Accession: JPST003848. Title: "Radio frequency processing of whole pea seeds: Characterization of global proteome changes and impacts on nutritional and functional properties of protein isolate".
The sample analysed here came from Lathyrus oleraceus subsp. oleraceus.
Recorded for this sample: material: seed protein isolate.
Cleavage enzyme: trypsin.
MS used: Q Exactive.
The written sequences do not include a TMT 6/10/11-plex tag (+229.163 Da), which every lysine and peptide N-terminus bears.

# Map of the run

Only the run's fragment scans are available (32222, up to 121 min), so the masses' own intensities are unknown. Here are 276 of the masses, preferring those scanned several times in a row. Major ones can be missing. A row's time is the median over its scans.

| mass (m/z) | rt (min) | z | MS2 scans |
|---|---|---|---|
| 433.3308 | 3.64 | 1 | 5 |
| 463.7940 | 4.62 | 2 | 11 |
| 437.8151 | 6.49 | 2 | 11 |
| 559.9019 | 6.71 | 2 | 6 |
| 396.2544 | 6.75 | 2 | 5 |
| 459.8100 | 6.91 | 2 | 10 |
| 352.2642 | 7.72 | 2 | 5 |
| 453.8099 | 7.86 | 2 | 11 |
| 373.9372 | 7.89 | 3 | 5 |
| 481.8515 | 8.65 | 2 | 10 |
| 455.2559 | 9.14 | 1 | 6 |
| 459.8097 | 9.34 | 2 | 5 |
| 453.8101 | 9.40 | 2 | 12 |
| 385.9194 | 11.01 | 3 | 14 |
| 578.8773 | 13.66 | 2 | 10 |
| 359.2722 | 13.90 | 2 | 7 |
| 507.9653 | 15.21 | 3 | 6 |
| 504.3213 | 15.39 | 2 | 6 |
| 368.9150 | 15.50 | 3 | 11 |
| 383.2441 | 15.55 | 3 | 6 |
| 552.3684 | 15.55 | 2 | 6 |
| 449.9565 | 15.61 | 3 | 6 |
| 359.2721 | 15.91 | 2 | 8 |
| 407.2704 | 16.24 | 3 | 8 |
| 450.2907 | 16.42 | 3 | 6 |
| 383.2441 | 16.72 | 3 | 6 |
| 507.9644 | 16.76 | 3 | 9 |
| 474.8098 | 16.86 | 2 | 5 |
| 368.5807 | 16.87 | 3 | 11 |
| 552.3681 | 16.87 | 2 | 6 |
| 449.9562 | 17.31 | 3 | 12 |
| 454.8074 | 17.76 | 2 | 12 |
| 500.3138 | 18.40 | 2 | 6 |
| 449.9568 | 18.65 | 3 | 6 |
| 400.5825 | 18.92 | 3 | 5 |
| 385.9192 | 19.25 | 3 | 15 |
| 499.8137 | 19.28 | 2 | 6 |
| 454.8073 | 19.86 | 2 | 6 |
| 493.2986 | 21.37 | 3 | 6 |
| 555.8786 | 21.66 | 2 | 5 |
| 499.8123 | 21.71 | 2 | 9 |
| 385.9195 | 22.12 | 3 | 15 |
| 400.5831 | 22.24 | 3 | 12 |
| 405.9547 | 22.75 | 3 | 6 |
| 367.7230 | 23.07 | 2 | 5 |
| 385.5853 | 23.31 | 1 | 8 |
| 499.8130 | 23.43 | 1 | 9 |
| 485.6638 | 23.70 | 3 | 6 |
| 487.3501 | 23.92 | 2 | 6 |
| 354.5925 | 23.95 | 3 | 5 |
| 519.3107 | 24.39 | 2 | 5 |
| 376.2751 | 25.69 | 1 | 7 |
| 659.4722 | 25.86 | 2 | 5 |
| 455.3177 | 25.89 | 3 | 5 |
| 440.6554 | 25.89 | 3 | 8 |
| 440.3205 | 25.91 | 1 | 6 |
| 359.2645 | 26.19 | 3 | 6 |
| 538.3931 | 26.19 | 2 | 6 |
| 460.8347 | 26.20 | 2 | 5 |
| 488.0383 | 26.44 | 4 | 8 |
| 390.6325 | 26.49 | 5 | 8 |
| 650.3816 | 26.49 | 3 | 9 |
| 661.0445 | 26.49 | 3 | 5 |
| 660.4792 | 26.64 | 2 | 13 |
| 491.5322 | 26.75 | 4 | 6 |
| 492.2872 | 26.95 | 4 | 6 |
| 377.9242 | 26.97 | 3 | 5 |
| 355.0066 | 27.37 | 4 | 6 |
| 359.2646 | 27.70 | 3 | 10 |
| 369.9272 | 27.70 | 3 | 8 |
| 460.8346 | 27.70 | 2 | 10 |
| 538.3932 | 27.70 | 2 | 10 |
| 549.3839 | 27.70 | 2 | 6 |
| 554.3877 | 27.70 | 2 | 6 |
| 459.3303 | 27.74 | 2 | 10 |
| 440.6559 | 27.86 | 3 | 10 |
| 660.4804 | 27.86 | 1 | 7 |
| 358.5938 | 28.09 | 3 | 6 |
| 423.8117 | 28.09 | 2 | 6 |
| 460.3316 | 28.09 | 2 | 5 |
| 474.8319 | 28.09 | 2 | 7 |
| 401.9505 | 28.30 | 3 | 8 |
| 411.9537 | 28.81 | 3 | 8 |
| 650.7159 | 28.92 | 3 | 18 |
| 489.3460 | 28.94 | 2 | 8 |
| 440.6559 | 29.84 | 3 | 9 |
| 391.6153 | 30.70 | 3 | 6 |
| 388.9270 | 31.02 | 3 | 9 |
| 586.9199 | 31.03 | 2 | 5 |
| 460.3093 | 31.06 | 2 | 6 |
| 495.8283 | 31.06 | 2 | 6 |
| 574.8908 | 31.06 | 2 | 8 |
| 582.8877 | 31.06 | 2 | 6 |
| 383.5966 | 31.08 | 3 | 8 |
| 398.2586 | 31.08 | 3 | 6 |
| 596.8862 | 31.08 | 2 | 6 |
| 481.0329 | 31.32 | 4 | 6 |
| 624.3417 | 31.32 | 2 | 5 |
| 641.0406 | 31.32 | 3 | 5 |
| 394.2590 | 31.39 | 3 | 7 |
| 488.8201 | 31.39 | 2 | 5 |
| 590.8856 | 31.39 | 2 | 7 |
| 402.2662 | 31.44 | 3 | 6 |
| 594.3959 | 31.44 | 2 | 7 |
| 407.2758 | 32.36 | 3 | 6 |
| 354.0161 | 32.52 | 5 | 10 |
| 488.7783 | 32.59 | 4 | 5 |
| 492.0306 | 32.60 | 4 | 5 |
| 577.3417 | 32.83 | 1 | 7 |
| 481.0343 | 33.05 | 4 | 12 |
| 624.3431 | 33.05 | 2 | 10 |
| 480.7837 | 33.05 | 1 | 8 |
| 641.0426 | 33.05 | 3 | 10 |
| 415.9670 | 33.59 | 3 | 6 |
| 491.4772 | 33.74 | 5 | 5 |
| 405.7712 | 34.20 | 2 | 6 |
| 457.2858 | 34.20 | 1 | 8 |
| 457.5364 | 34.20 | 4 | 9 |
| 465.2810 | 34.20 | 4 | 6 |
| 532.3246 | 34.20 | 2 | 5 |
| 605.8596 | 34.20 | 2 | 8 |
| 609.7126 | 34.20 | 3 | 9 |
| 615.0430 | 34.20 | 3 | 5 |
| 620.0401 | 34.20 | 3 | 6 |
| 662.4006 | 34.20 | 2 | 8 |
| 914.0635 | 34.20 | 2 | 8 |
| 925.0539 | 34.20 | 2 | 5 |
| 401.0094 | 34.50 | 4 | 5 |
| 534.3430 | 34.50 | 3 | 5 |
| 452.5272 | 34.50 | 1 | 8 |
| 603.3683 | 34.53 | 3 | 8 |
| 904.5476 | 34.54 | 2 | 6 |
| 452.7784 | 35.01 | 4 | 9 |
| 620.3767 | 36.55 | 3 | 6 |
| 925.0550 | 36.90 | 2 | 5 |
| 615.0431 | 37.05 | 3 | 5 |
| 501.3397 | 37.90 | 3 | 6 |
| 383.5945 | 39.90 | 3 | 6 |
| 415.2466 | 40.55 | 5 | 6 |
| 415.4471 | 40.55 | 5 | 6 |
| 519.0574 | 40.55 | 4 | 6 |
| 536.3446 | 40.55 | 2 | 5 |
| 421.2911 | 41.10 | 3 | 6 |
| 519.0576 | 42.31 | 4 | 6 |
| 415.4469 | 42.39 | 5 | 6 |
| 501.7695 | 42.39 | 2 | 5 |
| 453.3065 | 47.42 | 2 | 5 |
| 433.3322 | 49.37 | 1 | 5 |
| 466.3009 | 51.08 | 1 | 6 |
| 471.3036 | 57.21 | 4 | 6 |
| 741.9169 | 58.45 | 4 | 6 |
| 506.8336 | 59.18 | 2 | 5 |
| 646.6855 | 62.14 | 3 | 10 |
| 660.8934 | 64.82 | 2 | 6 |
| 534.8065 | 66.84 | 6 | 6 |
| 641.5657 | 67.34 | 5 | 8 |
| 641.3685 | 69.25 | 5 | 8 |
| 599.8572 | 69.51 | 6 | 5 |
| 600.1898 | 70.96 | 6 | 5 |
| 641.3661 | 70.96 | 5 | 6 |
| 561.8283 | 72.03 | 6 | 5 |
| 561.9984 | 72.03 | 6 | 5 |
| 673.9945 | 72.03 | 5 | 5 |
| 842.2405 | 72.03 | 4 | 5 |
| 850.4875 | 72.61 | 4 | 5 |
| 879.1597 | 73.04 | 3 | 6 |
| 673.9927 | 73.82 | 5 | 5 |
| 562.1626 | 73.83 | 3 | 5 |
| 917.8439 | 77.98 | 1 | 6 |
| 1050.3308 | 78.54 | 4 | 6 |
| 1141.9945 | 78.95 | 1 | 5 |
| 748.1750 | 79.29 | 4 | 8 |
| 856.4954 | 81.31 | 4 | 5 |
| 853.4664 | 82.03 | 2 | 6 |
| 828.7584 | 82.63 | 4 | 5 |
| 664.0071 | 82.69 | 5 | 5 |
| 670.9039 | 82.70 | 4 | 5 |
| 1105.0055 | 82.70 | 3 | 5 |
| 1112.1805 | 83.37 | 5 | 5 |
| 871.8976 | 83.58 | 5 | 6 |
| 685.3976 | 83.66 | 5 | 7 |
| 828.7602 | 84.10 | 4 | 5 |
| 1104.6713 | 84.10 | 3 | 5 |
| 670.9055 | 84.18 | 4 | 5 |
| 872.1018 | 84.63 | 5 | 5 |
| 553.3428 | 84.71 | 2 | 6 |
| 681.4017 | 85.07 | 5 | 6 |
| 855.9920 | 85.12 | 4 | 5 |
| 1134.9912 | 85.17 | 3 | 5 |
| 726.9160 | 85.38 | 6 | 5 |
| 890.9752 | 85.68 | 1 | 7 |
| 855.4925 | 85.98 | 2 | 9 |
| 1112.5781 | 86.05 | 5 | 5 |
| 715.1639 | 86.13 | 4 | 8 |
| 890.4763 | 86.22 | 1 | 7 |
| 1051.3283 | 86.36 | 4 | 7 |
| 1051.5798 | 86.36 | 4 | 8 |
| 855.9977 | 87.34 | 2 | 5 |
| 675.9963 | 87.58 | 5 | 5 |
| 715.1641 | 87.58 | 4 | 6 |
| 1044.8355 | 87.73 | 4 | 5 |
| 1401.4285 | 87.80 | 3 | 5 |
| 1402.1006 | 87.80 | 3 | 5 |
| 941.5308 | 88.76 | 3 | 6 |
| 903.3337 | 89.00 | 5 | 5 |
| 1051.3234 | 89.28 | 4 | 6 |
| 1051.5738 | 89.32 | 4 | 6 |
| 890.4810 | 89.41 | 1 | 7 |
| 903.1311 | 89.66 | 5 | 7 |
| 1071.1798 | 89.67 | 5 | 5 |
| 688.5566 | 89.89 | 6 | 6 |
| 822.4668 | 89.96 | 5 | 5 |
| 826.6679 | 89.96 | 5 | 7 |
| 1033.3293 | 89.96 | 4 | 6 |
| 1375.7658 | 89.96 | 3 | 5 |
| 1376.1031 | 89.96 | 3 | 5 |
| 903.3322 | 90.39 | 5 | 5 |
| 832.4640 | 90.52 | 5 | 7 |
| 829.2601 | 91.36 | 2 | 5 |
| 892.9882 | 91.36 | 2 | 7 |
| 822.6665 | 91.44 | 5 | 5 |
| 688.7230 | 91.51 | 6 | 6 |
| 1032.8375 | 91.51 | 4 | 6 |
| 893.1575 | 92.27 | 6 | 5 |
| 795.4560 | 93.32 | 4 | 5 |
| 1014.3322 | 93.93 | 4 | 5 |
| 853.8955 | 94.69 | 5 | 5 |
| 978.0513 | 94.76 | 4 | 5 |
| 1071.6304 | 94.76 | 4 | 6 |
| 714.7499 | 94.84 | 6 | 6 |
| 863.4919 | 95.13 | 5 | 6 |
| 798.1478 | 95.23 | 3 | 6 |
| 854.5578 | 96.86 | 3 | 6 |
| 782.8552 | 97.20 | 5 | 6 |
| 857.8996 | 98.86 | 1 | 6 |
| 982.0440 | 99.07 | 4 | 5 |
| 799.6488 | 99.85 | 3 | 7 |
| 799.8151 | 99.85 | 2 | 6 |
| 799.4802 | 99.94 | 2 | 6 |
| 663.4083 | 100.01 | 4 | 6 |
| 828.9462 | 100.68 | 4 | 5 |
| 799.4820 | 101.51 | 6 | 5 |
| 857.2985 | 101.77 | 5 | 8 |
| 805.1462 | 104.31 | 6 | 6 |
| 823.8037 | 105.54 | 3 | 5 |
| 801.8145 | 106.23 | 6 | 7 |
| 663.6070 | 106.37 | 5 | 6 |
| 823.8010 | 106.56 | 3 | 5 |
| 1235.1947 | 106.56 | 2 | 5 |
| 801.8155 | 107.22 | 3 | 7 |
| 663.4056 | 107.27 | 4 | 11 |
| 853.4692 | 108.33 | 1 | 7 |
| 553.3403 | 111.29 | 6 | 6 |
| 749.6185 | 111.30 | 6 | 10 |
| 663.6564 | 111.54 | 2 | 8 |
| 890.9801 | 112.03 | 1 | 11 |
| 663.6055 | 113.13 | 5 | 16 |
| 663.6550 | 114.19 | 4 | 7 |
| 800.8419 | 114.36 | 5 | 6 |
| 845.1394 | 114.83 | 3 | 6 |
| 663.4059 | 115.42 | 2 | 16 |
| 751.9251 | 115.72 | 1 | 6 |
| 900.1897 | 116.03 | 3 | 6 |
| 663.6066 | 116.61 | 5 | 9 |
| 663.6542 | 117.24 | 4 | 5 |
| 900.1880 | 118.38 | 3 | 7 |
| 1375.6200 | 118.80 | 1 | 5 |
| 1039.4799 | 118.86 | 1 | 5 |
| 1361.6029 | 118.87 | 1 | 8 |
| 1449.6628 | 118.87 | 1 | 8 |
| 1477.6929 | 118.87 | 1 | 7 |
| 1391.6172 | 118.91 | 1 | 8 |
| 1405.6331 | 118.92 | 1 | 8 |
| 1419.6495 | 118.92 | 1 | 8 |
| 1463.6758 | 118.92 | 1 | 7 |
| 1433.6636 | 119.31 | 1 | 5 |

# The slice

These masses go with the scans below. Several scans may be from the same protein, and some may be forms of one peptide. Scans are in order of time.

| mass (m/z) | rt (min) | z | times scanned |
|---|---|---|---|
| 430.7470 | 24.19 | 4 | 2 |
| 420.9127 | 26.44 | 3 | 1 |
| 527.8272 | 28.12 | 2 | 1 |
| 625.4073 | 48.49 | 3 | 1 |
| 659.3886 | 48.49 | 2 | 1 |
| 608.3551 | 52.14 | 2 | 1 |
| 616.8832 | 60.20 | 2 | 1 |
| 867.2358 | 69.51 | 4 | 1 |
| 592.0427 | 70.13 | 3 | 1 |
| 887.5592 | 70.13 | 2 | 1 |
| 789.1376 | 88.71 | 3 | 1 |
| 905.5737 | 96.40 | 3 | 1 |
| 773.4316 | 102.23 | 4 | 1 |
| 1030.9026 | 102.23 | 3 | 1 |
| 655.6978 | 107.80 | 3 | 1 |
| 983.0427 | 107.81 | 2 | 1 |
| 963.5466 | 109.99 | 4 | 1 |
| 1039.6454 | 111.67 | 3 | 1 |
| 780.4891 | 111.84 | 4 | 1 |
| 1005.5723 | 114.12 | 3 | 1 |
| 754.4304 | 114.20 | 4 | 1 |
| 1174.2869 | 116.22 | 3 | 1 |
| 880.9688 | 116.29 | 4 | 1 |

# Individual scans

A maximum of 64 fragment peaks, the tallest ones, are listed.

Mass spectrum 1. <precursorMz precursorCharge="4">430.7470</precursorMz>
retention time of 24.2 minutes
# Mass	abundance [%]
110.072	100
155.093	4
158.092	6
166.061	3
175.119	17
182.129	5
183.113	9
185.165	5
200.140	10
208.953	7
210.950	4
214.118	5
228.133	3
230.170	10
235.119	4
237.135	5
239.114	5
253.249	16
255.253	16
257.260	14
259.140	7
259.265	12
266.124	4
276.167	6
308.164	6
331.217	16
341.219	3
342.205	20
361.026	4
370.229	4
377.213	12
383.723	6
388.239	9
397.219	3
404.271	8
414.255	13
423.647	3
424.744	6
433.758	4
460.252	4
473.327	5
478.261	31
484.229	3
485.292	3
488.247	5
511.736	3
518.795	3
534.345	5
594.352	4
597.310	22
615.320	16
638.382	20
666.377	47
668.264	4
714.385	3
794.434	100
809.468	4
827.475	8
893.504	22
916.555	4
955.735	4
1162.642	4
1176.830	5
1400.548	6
Assignment: TTPHQVLVHTTTR
Probability correct: 0.99
Peak identities:
imm H: 110.07
y1-NH3: 158.09
y1: 175.12
int QV-CO: 200.14
int QV: 228.13
tag ion: 230.17
int PH: 235.12
int VH: 237.14
int HT: 239.11
y2-NH3: 259.14
int HQ: 266.12
y2: 276.17
y5 2+: 308.16
b1: 331.22
int QVL: 341.22
y3: 377.21
a2: 404.27
b2-H2O: 414.26
y4-H2O: 460.25
y4: 478.26
y9-H2O 2+: 518.80
y5-H2O: 597.31
y5: 615.32
a4: 638.38
b4: 666.38
y6: 714.39
b5: 794.43
y7-H2O: 809.47
y7: 827.48
b6: 893.50

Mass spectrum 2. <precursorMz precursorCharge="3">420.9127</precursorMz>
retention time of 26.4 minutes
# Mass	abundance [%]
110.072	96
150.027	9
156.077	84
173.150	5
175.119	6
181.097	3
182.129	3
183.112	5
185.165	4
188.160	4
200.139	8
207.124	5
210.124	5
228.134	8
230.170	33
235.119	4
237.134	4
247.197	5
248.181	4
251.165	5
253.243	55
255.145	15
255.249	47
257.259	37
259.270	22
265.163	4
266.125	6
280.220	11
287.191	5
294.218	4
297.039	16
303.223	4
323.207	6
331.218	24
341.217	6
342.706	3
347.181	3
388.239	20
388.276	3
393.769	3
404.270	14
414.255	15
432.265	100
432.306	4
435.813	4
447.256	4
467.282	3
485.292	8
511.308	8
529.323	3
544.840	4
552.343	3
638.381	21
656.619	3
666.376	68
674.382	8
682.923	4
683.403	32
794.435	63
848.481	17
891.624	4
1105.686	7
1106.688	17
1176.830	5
Against scan 1, this peptide measures about 459.24 Da lighter. Shared peaks include scan 1's b1, b4 and b5. Moved by the same mass: that scan's y5 to 156.08 (y1 here), y6 to 255.15 (y2 here).
Assignment: TTPHQVLVH
Probability correct: 0.99
Peak identities:
imm H: 110.07
y1: 156.08
int QV-CO: 200.14
int PH-CO: 207.12
int QV: 228.13
tag ion: 230.17
int PH: 235.12
y2-H2O: 237.13
y2: 255.15
int HQ: 266.13
a1: 303.22
b1: 331.22
int QVL: 341.22
a2: 404.27
b2-H2O: 414.26
b2: 432.27
b6 2+: 447.26
b3-H2O: 511.31
b3: 529.32
a4: 638.38
b4: 666.38
b5: 794.44

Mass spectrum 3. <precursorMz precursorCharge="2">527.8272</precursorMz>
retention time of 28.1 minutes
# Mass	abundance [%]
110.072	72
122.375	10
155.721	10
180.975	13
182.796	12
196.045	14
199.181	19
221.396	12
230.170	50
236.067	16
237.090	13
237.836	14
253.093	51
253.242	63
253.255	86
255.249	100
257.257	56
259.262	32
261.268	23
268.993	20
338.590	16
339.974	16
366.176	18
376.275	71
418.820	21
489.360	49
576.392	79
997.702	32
Assignment: none found

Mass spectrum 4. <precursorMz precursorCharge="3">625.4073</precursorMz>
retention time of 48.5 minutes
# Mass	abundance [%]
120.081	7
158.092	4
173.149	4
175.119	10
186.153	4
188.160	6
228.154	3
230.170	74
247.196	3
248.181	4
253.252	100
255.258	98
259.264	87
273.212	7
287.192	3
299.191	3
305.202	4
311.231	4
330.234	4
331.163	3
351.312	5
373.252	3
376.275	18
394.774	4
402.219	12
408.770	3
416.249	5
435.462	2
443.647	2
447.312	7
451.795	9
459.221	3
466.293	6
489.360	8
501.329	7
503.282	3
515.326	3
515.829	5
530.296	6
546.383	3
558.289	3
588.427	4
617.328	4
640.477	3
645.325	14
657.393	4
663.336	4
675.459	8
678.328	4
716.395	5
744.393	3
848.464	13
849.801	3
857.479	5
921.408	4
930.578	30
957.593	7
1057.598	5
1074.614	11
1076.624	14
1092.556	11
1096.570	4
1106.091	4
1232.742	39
Assignment: KASANVVSIVAK
Probability correct: 0.90
Peak identities:
tag ion: 230.17
y4 2+: 330.23
b3 2+: 373.25
y1: 376.28
b4 2+: 408.77
y2: 447.31
b6 2+: 515.33
y3: 546.38
b5: 930.58

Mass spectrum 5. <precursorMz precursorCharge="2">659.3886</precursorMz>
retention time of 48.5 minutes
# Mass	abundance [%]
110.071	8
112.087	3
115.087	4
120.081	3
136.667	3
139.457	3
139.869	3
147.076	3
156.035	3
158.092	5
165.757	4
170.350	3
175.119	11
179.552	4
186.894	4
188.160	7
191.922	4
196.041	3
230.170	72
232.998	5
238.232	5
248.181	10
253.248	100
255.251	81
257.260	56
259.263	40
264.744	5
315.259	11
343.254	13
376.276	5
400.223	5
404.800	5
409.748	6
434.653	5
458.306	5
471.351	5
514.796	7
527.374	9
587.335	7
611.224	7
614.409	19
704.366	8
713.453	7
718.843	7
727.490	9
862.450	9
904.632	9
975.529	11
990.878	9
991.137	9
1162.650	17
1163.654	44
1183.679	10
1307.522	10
Assignment: LLASLQNSSR
Probability correct: 0.85
Peak identities:
imm R-NH3: 112.09
y1-NH3: 158.09
y1: 175.12
tag ion: 230.17
a1: 315.26
b1: 343.25
b3: 527.37
b4: 614.41
y6: 704.37
b5: 727.49
y9: 975.53

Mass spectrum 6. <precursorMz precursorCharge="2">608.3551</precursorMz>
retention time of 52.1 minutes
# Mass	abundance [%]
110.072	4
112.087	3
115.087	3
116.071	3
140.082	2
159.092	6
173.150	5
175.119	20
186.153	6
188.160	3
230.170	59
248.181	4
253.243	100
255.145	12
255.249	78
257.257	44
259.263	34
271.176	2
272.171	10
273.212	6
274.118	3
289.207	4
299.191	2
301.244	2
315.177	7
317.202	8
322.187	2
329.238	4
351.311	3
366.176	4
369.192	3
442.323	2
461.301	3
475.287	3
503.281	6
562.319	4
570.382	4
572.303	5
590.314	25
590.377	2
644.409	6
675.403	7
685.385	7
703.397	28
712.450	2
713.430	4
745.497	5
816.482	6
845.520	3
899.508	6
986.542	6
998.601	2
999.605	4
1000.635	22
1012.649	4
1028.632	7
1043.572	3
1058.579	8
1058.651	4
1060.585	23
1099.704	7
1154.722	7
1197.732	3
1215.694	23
Assignment: SWSLIQPR
Probability correct: 0.99
Peak identities:
imm R-NH3: 112.09
imm W: 159.09
y1: 175.12
tag ion: 230.17
y2-NH3: 255.15
y2: 272.17
a1: 289.21
b1: 317.20
a2: 475.29
b2: 503.28
a3: 562.32
b3-H2O: 572.30
b3: 590.31
a4: 675.40
b4-H2O: 685.39
b4: 703.40
y6: 713.43
b5: 816.48
y7: 899.51

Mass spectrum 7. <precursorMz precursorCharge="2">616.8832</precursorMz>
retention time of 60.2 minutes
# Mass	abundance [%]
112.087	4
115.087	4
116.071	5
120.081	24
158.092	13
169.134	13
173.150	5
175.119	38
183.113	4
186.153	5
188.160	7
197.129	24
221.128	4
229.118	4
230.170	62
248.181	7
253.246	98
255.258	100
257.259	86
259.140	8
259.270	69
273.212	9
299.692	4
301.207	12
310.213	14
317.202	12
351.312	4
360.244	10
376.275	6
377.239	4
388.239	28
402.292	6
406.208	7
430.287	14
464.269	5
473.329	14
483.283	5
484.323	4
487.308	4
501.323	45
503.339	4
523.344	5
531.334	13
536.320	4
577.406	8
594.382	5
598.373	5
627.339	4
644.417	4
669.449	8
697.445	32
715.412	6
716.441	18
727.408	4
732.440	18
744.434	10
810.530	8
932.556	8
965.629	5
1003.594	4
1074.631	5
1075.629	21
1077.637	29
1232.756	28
Assignment: ASIPVIFTR
Probability correct: 0.99
Peak identities:
imm R-NH3: 112.09
imm F: 120.08
y1-NH3: 158.09
y1: 175.12
tag ion: 230.17
y2-NH3: 259.14
a1: 273.21
b1: 301.21
int IPV: 310.21
a2: 360.24
b2: 388.24
y3-NH3: 406.21
a3: 473.33
b3: 501.32
y4: 536.32
b4: 598.37
a5: 669.45
b5: 697.45
y6-NH3: 715.41
y6: 732.44
b6: 810.53
y8: 932.56
precursor: 1232.76

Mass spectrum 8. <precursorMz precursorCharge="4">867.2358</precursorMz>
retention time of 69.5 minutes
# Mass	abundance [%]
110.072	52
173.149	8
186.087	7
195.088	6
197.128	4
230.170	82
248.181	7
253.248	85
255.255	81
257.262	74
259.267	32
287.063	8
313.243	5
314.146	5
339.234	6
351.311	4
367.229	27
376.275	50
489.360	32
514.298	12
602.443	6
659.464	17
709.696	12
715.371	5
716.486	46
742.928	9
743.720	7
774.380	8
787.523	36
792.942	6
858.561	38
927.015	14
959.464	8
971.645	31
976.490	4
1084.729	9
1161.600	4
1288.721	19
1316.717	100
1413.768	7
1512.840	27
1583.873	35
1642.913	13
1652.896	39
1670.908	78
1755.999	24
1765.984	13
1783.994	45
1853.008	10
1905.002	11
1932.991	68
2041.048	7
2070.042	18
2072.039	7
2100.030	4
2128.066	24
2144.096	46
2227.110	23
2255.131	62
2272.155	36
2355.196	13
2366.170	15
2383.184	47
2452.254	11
Assignment: unknown

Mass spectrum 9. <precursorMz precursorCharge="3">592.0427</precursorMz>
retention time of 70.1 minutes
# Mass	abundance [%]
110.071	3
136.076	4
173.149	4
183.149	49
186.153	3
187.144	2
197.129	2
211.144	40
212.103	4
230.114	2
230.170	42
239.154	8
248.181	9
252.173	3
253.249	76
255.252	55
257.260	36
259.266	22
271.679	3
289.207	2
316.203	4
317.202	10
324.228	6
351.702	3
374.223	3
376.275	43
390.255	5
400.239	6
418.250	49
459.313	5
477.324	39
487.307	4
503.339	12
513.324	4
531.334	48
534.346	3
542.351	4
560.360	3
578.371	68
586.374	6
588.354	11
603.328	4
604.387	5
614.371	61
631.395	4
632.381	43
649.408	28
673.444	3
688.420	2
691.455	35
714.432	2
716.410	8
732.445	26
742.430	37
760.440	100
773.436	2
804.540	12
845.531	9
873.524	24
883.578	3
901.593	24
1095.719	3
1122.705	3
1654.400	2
Assignment: STLTQIPLLTTK
Probability correct: 0.99
Peak identities:
int IP-CO: 183.15
int IP: 211.14
int TQ-H2O: 212.10
int TQ: 230.11
tag ion: 230.17
a1: 289.21
b1: 317.20
int IPL: 324.23
y1: 376.28
a2: 390.26
b2-H2O: 400.24
b2: 418.25
y2-H2O: 459.31
y2: 477.32
a3: 503.34
b3-H2O: 513.32
b3: 531.33
y3-H2O: 560.36
y3: 578.37
a4: 604.39
b4-H2O: 614.37
b4: 632.38
y4-H2O: 673.44
y4: 691.46
a5: 732.45
b5-H2O: 742.43
b5: 760.44
y5: 804.54
a6: 845.53
b6: 873.52
y6-H2O: 883.58
y6: 901.59

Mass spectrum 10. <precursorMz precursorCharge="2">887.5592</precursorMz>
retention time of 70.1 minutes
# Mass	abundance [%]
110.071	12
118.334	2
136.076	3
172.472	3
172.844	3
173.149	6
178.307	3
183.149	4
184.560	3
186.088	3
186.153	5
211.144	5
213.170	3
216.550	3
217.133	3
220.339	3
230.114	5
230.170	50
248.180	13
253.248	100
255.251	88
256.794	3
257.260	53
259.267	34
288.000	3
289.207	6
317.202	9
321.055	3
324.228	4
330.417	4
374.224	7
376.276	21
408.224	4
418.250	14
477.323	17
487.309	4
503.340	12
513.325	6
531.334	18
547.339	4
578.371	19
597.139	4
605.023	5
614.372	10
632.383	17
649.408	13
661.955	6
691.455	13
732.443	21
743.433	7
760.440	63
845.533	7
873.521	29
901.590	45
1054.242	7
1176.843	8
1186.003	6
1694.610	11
The same neutral mass as scan 9, at another charge and at about the same time. The peaks in common include that scan's b4, b5, b6, y1, y2, y3, y4 and y6.
Assignment: STLTQIPLLTTK
Probability correct: 0.99
Peak identities:
tag ion: 230.17
a1: 289.21
b1: 317.20
int IPL: 324.23
y1: 376.28
b2: 418.25
y2: 477.32
a3: 503.34
b3-H2O: 513.33
b3: 531.33
y3: 578.37
b4-H2O: 614.37
b4: 632.38
y4: 691.46
a5: 732.44
b5: 760.44
a6: 845.53
b6: 873.52
y6: 901.59

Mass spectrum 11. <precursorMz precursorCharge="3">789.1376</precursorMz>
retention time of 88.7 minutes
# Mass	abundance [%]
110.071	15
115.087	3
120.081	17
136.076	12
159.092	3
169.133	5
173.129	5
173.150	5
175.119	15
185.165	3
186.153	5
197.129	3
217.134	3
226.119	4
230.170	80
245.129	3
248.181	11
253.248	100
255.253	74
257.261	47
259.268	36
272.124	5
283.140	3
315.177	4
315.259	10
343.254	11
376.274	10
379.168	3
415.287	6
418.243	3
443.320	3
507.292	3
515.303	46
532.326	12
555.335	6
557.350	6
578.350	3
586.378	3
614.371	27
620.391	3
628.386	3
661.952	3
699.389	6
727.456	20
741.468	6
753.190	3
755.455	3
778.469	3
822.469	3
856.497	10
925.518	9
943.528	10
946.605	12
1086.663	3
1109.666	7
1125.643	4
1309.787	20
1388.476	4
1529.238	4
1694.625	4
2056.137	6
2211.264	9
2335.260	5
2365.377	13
Assignment: IGDVIESLSLYGKPFLR
Probability correct: 0.99
Peak identities:
imm F: 120.08
imm Y: 136.08
y1: 175.12
tag ion: 230.17
int GDV: 272.12
a1: 315.26
b1: 343.25
y3-NH3: 418.24
b3: 515.30
y4: 532.33
y7 2+: 555.34
int YGK: 578.35
a4: 586.38
b4: 614.37
b5: 727.46
y11 2+: 755.46
b6: 856.50
b7-H2O: 925.52
b7: 943.53
y6: 946.61
y7: 1109.67
b9-H2O: 1125.64
y9: 1309.79
precursor: 2365.38

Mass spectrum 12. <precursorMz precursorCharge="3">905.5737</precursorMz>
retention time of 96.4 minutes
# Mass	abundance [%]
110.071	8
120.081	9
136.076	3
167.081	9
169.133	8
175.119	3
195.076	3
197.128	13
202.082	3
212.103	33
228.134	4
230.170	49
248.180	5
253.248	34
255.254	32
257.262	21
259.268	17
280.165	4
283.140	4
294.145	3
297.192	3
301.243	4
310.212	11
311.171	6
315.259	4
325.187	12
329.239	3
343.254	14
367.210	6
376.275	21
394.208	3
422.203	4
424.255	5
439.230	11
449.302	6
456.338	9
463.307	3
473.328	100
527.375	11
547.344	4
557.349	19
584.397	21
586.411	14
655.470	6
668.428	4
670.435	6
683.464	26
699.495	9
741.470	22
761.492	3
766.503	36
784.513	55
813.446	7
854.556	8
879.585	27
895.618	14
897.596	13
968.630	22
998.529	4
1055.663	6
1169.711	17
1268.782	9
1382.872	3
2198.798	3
Assignment: LLAGVTIASGGVLPNINPVLLPK
Probability correct: 0.75
Peak identities:
int PV-CO: 169.13
int PV: 197.13
int SGG: 202.08
int PN: 212.10
int NI: 228.13
tag ion: 230.17
int VLP: 310.21
int NPV: 311.17
a1: 315.26
int LPN: 325.19
b1: 343.25
y1: 376.28
int VLPN: 424.26
int PNIN: 439.23
b2: 456.34
y2: 473.33
b3: 527.38
b4: 584.40
y3: 586.41
a5: 655.47
b5: 683.46
y4: 699.50
b6-H2O: 766.50
b6: 784.51
b7-H2O: 879.59
y6: 895.62
b7: 897.60
b8: 968.63
b9: 1055.66
b11: 1169.71
b12: 1268.78

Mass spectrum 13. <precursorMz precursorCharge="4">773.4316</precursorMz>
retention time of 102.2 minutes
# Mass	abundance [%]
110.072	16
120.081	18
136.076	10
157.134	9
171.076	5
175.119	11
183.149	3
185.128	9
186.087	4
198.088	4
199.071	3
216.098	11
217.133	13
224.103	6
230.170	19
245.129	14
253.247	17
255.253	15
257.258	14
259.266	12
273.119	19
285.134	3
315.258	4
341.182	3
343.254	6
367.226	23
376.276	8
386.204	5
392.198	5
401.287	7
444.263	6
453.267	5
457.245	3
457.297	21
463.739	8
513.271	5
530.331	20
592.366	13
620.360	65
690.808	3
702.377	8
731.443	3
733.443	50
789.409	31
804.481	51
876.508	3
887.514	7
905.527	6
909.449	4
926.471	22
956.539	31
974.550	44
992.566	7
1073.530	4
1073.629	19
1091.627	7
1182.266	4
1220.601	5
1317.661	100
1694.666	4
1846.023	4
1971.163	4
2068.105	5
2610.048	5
Assignment: INYLATSVIALSQGIPFFHSGDEILR
Probability correct: 0.99
Peak identities:
imm H: 110.07
imm F: 120.08
imm Y: 136.08
int LA-CO: 157.13
y1: 175.12
int LA: 185.13
int QG: 186.09
int SQ-H2O: 198.09
int SQ: 216.10
int PF-CO: 217.13
tag ion: 230.17
int PF: 245.13
int SQG: 273.12
int FH: 285.13
a1: 315.26
b1: 343.25
y7-H2O 2+: 386.20
int PFF: 392.20
y3: 401.29
b2: 457.30
y8 2+: 463.74
y4: 530.33
a3: 592.37
b3: 620.36
y6: 702.38
b4: 733.44
y7: 789.41
b5: 804.48
b6-H2O: 887.51
b6: 905.53
y8-NH3: 909.45
y8: 926.47
b7-H2O: 974.55
b7: 992.57
y9: 1073.53
b8-H2O: 1073.63
b8: 1091.63
y10: 1220.60
y11: 1317.66

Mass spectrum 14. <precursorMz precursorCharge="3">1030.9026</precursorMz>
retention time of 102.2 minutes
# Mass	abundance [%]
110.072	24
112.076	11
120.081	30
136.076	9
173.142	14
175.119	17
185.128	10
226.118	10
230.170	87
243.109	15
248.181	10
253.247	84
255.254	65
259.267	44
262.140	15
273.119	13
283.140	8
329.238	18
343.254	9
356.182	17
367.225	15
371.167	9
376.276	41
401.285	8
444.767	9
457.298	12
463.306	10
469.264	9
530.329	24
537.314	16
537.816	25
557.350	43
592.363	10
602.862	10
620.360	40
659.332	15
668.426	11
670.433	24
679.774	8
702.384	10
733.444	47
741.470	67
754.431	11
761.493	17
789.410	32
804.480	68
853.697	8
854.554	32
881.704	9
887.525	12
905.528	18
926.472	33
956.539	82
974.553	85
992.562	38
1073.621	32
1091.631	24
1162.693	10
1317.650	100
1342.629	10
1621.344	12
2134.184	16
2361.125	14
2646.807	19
The same neutral mass as scan 13, in a different charge state and at about the same time. Shared peaks include scan 13's b8, y1, y3, y4, y6, y7, y8 and y11.
Assignment: INYLATSVIALSQGIPFFHSGDEILR
Probability correct: 0.99
Peak identities:
imm H: 110.07
imm F: 120.08
imm Y: 136.08
y1: 175.12
int LA: 185.13
tag ion: 230.17
int SQG: 273.12
b1: 343.25
y3: 401.29
b2: 457.30
y4: 530.33
a3: 592.36
b3: 620.36
y11 2+: 659.33
y6: 702.38
b4: 733.44
y7: 789.41
b5: 804.48
b6-H2O: 887.53
b6: 905.53
y8: 926.47
b7-H2O: 974.55
b7: 992.56
b8-H2O: 1073.62
b8: 1091.63
y11: 1317.65

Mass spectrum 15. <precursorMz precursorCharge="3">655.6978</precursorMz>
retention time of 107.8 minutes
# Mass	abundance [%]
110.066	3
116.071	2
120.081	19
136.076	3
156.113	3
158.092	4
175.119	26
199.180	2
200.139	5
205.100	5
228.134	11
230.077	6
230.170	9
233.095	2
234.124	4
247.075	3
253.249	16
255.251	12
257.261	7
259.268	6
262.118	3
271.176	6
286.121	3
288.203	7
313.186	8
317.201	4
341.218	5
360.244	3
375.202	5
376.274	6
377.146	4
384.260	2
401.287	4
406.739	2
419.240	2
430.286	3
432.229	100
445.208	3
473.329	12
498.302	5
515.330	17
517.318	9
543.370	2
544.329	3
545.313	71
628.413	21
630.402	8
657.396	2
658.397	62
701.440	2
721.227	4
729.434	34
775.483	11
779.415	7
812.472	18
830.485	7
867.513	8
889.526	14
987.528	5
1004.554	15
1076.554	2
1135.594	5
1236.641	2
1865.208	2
Assignment: SDILATMDNFLNLLR
Probability correct: 0.99
Peak identities:
imm F: 120.08
y1-NH3: 158.09
y1: 175.12
int LN-CO: 200.14
int TM-CO: 205.10
int LN: 228.13
int DN: 230.08
tag ion: 230.17
int TM: 233.10
int NF-CO: 234.12
int MD: 247.08
int NF: 262.12
y2-NH3: 271.18
y2: 288.20
b1: 317.20
int LNL: 341.22
int NFL: 375.20
int DNF: 377.15
y3-NH3: 384.26
y3: 401.29
b2: 432.23
y4-NH3: 498.30
y4: 515.33
a3: 517.32
b3: 545.31
y5: 628.41
a4: 630.40
b4: 658.40
a5: 701.44
b5: 729.43
y6: 775.48
b6-H2O: 812.47
b6: 830.49
y7: 889.53
y8-NH3: 987.53
y8: 1004.55
b8: 1076.55
y9: 1135.59
y10: 1236.64

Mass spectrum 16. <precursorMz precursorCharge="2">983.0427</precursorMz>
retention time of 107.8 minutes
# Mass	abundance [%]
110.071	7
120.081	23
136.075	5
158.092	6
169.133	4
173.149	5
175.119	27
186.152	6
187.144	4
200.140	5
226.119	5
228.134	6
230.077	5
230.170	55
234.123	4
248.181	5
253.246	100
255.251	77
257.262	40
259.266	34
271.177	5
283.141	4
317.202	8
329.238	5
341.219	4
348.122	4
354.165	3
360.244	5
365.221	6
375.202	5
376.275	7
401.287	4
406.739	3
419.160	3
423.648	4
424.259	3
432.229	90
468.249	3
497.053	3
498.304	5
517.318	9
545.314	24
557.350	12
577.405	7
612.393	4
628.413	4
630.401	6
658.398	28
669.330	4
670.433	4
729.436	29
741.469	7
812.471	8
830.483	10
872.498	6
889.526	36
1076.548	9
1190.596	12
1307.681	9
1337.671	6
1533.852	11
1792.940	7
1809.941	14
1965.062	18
The same neutral mass as scan 15, in a different charge state and at about the same time. Shared peaks include scan 15's b4, b5, b6, b8, y1, y3, y5 and y7.
Assignment: SDILATMDNFLNLLR
Probability correct: 0.99
Peak identities:
imm F: 120.08
y1-NH3: 158.09
y1: 175.12
int LN-CO: 200.14
int LN: 228.13
int DN: 230.08
tag ion: 230.17
y2-NH3: 271.18
b1: 317.20
int LNL: 341.22
int TMD: 348.12
int NFL: 375.20
y3: 401.29
int ATMD: 419.16
b2: 432.23
y4-NH3: 498.30
a3: 517.32
b3: 545.31
y5: 628.41
a4: 630.40
b4: 658.40
b5: 729.44
b6-H2O: 812.47
b6: 830.48
y7-NH3: 872.50
y7: 889.53
b8: 1076.55
b9: 1190.60
y11: 1307.68
b10: 1337.67
y13: 1533.85
precursor: 1965.06

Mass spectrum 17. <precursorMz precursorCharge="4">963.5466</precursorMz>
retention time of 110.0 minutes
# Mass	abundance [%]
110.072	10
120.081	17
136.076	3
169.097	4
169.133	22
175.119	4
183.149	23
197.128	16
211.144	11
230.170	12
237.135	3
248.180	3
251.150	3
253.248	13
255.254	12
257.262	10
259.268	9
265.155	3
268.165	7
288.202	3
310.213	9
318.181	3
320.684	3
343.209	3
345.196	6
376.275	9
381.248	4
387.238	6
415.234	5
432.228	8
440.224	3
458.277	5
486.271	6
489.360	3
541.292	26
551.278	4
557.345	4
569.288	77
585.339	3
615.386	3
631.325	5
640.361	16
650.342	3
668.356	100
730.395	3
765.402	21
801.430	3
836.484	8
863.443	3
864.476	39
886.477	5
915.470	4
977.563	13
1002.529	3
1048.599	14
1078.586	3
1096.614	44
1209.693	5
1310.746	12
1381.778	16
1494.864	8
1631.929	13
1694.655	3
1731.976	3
Assignment: DSHVPVLAPLPIGFAVFMVHLATIPITGTGINPAR
Probability correct: 0.99
Peak identities:
imm H: 110.07
imm F: 120.08
int AP: 169.10
int VP-CO: 169.13
y1: 175.12
int PL-CO: 183.15
int VP: 197.13
int PL: 211.14
tag ion: 230.17
int HV: 237.14
int HL: 251.15
int PIG: 268.17
int PVL: 310.21
int IGF: 318.18
y3: 343.21
b1: 345.20
int PVLA: 381.25
int PIGF: 415.23
b2: 432.23
y4-NH3: 440.22
int PIGFA: 486.27
a3: 541.29
b3-H2O: 551.28
b3: 569.29
int PIGFAV: 585.34
a4: 640.36
b4-H2O: 650.34
b4: 668.36
b5: 765.40
a6: 836.48
b6: 864.48
y9: 886.48
b7: 977.56
b8: 1048.60
y11: 1096.61
y12: 1209.69
y13: 1310.75
y14: 1381.78
y15: 1494.86
y16: 1631.93

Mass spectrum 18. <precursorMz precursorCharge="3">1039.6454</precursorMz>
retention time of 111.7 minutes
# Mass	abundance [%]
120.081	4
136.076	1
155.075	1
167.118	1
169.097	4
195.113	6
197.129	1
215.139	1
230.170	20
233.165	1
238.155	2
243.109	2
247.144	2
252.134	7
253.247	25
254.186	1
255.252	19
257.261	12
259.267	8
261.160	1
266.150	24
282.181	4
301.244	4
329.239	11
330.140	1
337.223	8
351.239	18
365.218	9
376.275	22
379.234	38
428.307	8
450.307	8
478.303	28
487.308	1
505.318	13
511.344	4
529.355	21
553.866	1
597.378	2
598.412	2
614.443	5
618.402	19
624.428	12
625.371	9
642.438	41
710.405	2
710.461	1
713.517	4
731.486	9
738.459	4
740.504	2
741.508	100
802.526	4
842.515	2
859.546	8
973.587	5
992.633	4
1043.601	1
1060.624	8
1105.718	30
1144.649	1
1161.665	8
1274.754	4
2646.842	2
Assignment: VVTIVPPGIPPAIVFILTSNGAILEK
Probability correct: 0.99
Peak identities:
imm F: 120.08
int PP-CO: 167.12
int PA: 169.10
int PP: 195.11
int VP: 197.13
int TI: 215.14
tag ion: 230.17
int FI-CO: 233.17
int NGA: 243.11
int VF: 247.14
int PPG: 252.13
int FI: 261.16
int PPA: 266.15
int PAI: 282.18
a1: 301.24
b1: 329.24
int SNGA: 330.14
int PPGI: 365.22
y1: 376.28
int IPPA: 379.23
b2: 428.31
int PPAIV: 478.30
y2-H2O: 487.31
y2: 505.32
b3-H2O: 511.34
b3: 529.36
a4: 614.44
y3: 618.40
b4-H2O: 624.43
int PPAIVF: 625.37
b4: 642.44
a5: 713.52
y4: 731.49
b5: 741.51
y5: 802.53
y6-NH3: 842.52
y6: 859.55
y7: 973.59
b8: 992.63
y8-NH3: 1043.60
y8: 1060.62
b9: 1105.72
y9-NH3: 1144.65
y9: 1161.67
y10: 1274.75

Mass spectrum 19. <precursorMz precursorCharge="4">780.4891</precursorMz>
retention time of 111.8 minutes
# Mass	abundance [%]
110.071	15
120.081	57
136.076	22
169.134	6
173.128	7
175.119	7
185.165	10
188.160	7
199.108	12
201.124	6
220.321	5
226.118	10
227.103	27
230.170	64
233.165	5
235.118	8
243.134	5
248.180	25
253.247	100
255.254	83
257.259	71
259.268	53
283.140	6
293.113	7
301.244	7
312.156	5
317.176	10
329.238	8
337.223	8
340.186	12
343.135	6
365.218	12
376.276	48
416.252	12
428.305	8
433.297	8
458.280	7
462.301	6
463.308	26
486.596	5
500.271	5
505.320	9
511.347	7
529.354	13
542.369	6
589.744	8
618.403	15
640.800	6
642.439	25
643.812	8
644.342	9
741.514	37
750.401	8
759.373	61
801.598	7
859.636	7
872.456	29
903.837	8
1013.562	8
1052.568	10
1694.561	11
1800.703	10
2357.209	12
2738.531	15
Assignment: VVTIVPPGIPPAIVFILTSNGAILEK at M+2
Probability correct: 0.80
Next best: VVTIVPPGIPPAIVFILTSN(deam)GAILEK at M+1, 0.10
Peak identities under the best match:
imm F: 120.08
tag ion: 230.17
a1: 301.24
b1: 329.24
int PPGI: 365.22
y1: 376.28
b2: 428.31
y2: 505.32
b3-H2O: 511.35
b3: 529.35
y3: 618.40
b4: 642.44
b5: 741.51

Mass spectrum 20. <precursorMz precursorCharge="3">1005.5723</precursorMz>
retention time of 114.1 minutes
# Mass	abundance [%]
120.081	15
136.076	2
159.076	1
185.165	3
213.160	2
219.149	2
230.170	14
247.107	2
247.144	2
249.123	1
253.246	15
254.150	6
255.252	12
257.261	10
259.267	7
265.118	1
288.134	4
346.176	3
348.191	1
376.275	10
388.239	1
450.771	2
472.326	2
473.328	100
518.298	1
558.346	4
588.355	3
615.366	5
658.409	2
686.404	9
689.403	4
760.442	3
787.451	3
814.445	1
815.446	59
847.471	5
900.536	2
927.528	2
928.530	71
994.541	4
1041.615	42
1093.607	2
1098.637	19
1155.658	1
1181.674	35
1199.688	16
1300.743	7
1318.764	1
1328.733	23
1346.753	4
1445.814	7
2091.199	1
Assignment: GTGLGAEIIGTFVLVYTVFSATDPK
Probability correct: 0.50
Next best: GSALGAEIIGTFVLVYTVFSATDPK, 0.45
Peak identities under the best match:
imm F: 120.08
imm Y: 136.08
int TG: 159.08
int VL-CO: 185.17
int VL: 213.16
int FV-CO: 219.15
tag ion: 230.17
int YT-H2O: 247.11
int FV: 247.14
int TF: 249.12
int YT: 265.12
int TFV: 348.19
y1: 376.28
b2: 388.24
y2: 473.33
b4: 558.35
y3: 588.36
b5: 615.37
a6: 658.41
b6: 686.40
y4: 689.40
y5: 760.44
a7: 787.45
b7: 815.45
y6: 847.47
a8: 900.54
b8: 928.53
y7: 994.54
b9: 1041.62
y8: 1093.61
b10: 1098.64
b11-H2O: 1181.67
b11: 1199.69
a12: 1318.76
b12-H2O: 1328.73
b12: 1346.75
b13: 1445.81

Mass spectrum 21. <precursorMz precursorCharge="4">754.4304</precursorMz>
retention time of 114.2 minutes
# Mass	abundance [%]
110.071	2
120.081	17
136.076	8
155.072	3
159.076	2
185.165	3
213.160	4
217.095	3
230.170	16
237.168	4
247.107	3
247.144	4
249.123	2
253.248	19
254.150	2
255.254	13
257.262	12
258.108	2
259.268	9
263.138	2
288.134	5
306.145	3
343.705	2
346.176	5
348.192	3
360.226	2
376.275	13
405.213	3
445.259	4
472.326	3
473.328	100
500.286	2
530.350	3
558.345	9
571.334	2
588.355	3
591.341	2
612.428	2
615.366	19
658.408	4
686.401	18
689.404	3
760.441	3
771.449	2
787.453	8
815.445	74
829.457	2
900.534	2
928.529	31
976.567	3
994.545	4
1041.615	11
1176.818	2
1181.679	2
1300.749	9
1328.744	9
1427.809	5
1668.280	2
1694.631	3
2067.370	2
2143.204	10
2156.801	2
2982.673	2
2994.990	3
Assignment: GSALGAEIIGTFVLVYTVFSATDPK
Probability correct: 0.85
Peak identities:
imm F: 120.08
imm Y: 136.08
int SA: 159.08
int VL-CO: 185.17
int VL: 213.16
tag ion: 230.17
y2 2+: 237.17
int FV: 247.14
int TF: 249.12
int GAE: 258.11
int VY: 263.14
int GTF-H2O: 288.13
int GTF: 306.15
int TFV: 348.19
int FVL: 360.23
y1: 376.28
int GTFV: 405.21
b3: 445.26
y2: 473.33
a4: 530.35
b4: 558.35
y3-NH3: 571.33
y3: 588.36
b5: 615.37
a6: 658.41
b6: 686.40
y4: 689.40
y5: 760.44
a7: 787.45
b7: 815.45
y6-H2O: 829.46
a8: 900.53
b8: 928.53
y7: 994.55
b9: 1041.62
b11-H2O: 1181.68
b12-H2O: 1328.74
b13-H2O: 1427.81

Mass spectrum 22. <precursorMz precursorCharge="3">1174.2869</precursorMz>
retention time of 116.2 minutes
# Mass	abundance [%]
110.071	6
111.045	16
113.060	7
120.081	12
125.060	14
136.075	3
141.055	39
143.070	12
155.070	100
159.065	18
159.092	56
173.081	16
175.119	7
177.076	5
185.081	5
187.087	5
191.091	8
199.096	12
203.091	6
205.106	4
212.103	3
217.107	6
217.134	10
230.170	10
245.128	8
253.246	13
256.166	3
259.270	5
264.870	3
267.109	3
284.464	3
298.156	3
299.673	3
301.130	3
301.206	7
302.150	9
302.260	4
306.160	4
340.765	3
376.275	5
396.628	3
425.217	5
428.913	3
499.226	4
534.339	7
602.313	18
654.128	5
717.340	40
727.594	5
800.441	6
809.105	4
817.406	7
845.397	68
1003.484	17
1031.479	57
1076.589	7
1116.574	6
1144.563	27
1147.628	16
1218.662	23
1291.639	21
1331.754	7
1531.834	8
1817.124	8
Assignment: AWDDQWIFWVGPFIGAAIAAIYHEFVLR
Probability correct: 0.99
Peak identities:
imm H: 110.07
imm F: 120.08
imm Y: 136.08
imm W: 159.09
y1: 175.12
int PF-CO: 217.13
tag ion: 230.17
int PF: 245.13
int AAI: 256.17
int HE: 267.11
int YH: 301.13
b1: 301.21
int GPF: 302.15
y4: 534.34
b3: 602.31
b4: 717.34
y6: 800.44
a5: 817.41
b5: 845.40
a6: 1003.48
b6: 1031.48
y8: 1076.59
a7: 1116.57
b7: 1144.56
y9: 1147.63
y10: 1218.66
b8: 1291.64
y11: 1331.75

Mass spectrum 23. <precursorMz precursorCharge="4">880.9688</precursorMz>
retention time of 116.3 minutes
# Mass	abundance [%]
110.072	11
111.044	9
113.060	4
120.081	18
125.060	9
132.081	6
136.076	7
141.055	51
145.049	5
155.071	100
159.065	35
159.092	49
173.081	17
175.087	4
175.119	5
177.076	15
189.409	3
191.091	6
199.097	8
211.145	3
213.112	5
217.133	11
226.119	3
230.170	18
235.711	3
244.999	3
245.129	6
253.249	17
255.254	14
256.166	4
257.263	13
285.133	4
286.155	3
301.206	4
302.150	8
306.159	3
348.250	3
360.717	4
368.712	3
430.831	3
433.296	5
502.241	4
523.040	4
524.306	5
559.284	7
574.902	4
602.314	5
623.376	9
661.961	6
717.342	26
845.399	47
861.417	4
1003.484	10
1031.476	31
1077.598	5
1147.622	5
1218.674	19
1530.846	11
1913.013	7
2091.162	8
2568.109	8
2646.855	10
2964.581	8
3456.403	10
Same neutral mass as scan 22, in a different charge state and at about the same time. The peaks in common include scan 22's b1, b3, b4, b5, b6, y1, y9 and y10.
Assignment: AWDDQWIFWVGPFIGAAIAAIYHEFVLR
Probability correct: 0.90
Peak identities:
imm H: 110.07
imm F: 120.08
imm Y: 136.08
imm W: 159.09
y1: 175.12
tag ion: 230.17
int AAI: 256.17
b1: 301.21
int GPF: 302.15
b3: 602.31
b4: 717.34
b5: 845.40
a6: 1003.48
b6: 1031.48
y9: 1147.62
y10: 1218.67
y14: 1530.85

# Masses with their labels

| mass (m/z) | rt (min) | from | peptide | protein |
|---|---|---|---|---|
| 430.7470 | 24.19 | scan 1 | TTPHQVLVHTTTR | Oleosin (A0A9D4Y0S6) |
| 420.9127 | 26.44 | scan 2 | TTPHQVLVH | Oleosin (A0A9D4Y0S6) |
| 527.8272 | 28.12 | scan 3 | no label | - |
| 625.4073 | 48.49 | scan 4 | KASANVVSIVAK | Importin N-terminal domain-containing protein (A0A9D5BRD9) |
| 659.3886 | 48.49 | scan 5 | LLASLQNSSR | Importin N-terminal domain-containing protein (A0A9D5BRD9) |
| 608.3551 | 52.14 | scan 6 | SWSLIQPR | Pullulanase 1 (A0A9D4WD95) |
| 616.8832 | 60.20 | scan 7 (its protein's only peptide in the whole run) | ASIPVIFTR | Nicotinamidase 2 (A0A9D4W6Y5) (rests on one peptide) |
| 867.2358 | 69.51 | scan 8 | no label | - |
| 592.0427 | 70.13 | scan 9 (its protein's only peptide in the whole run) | STLTQIPLLTTK | Ubiquitin-fold modifier-conjugating enzyme 1 (A0A9D5ACB0) (rests on one peptide) |
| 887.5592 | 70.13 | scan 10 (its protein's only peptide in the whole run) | STLTQIPLLTTK | Ubiquitin-fold modifier-conjugating enzyme 1 (A0A9D5ACB0) (rests on one peptide) |
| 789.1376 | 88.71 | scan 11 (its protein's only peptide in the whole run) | IGDVIESLSLYGKPFLR | Glycosyltransferase (A0A9D5BAL8) (rests on one peptide) |
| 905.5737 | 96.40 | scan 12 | LLAGVTIASGGVLPNINPVLLPK (uncertain) | - |
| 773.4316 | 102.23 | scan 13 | INYLATSVIALSQGIPFFHSGDEILR | Pullulanase 1 (A0A9D4WD95) |
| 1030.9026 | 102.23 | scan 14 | INYLATSVIALSQGIPFFHSGDEILR | Pullulanase 1 (A0A9D4WD95) |
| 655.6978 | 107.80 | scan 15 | SDILATMDNFLNLLR | Pullulanase 1 (A0A9D4WD95) |
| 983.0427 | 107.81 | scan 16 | SDILATMDNFLNLLR | Pullulanase 1 (A0A9D4WD95) |
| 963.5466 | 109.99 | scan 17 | DSHVPVLAPLPIGFAVFMVHLATIPITGTGINPAR | Aquaporin PIP2-1 (A0A9D4XTM5) |
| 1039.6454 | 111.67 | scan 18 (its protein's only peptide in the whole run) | VVTIVPPGIPPAIVFILTSNGAILEK | Enoyl reductase (ER) domain-containing protein (A0A9D4XZV7) (rests on one peptide) |
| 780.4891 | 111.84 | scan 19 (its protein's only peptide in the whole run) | VVTIVPPGIPPAIVFILTSNGAILEK at M+2 (uncertain) | Enoyl reductase (ER) domain-containing protein (A0A9D4XZV7) (rests on one peptide) |
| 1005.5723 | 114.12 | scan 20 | GTGLGAEIIGTFVLVYTVFSATDPK (uncertain) | Aquaporin PIP2-1 (A0A9D4XTM5), if the peptide is right |
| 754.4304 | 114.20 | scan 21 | GSALGAEIIGTFVLVYTVFSATDPK | - |
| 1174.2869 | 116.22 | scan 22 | AWDDQWIFWVGPFIGAAIAAIYHEFVLR | Aquaporin PIP2-1 (A0A9D4XTM5) |
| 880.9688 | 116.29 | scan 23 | AWDDQWIFWVGPFIGAAIAAIYHEFVLR | Aquaporin PIP2-1 (A0A9D4XTM5) |

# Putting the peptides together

- Scans 1 and 2: 2 peptides of Oleosin (KIW84_035287, A0A9D4Y0S6). These scans cover residues 5-17 of its 201 residues.
- Scans 4 and 5: 2 peptides of Importin N-terminal domain-containing protein (KIW84_015850, A0A9D5BRD9). These scans cover residues 97-108 and 465-474 of its 1048 residues.
- Scans 6, 13, 14, 15 and 16: 3 peptides of Pullulanase 1 (KIW84_064685, A0A9D4WD95). These scans cover residues 732-757, 797-804 and 815-829 of its 952 residues.
- Scans 17, 22 and 23: 2 peptides of Aquaporin PIP2-1 (KIW84_031660, A0A9D4XTM5). These scans cover residues 197-231 and 244-271 of its 288 residues. Scan 20 may belong here too.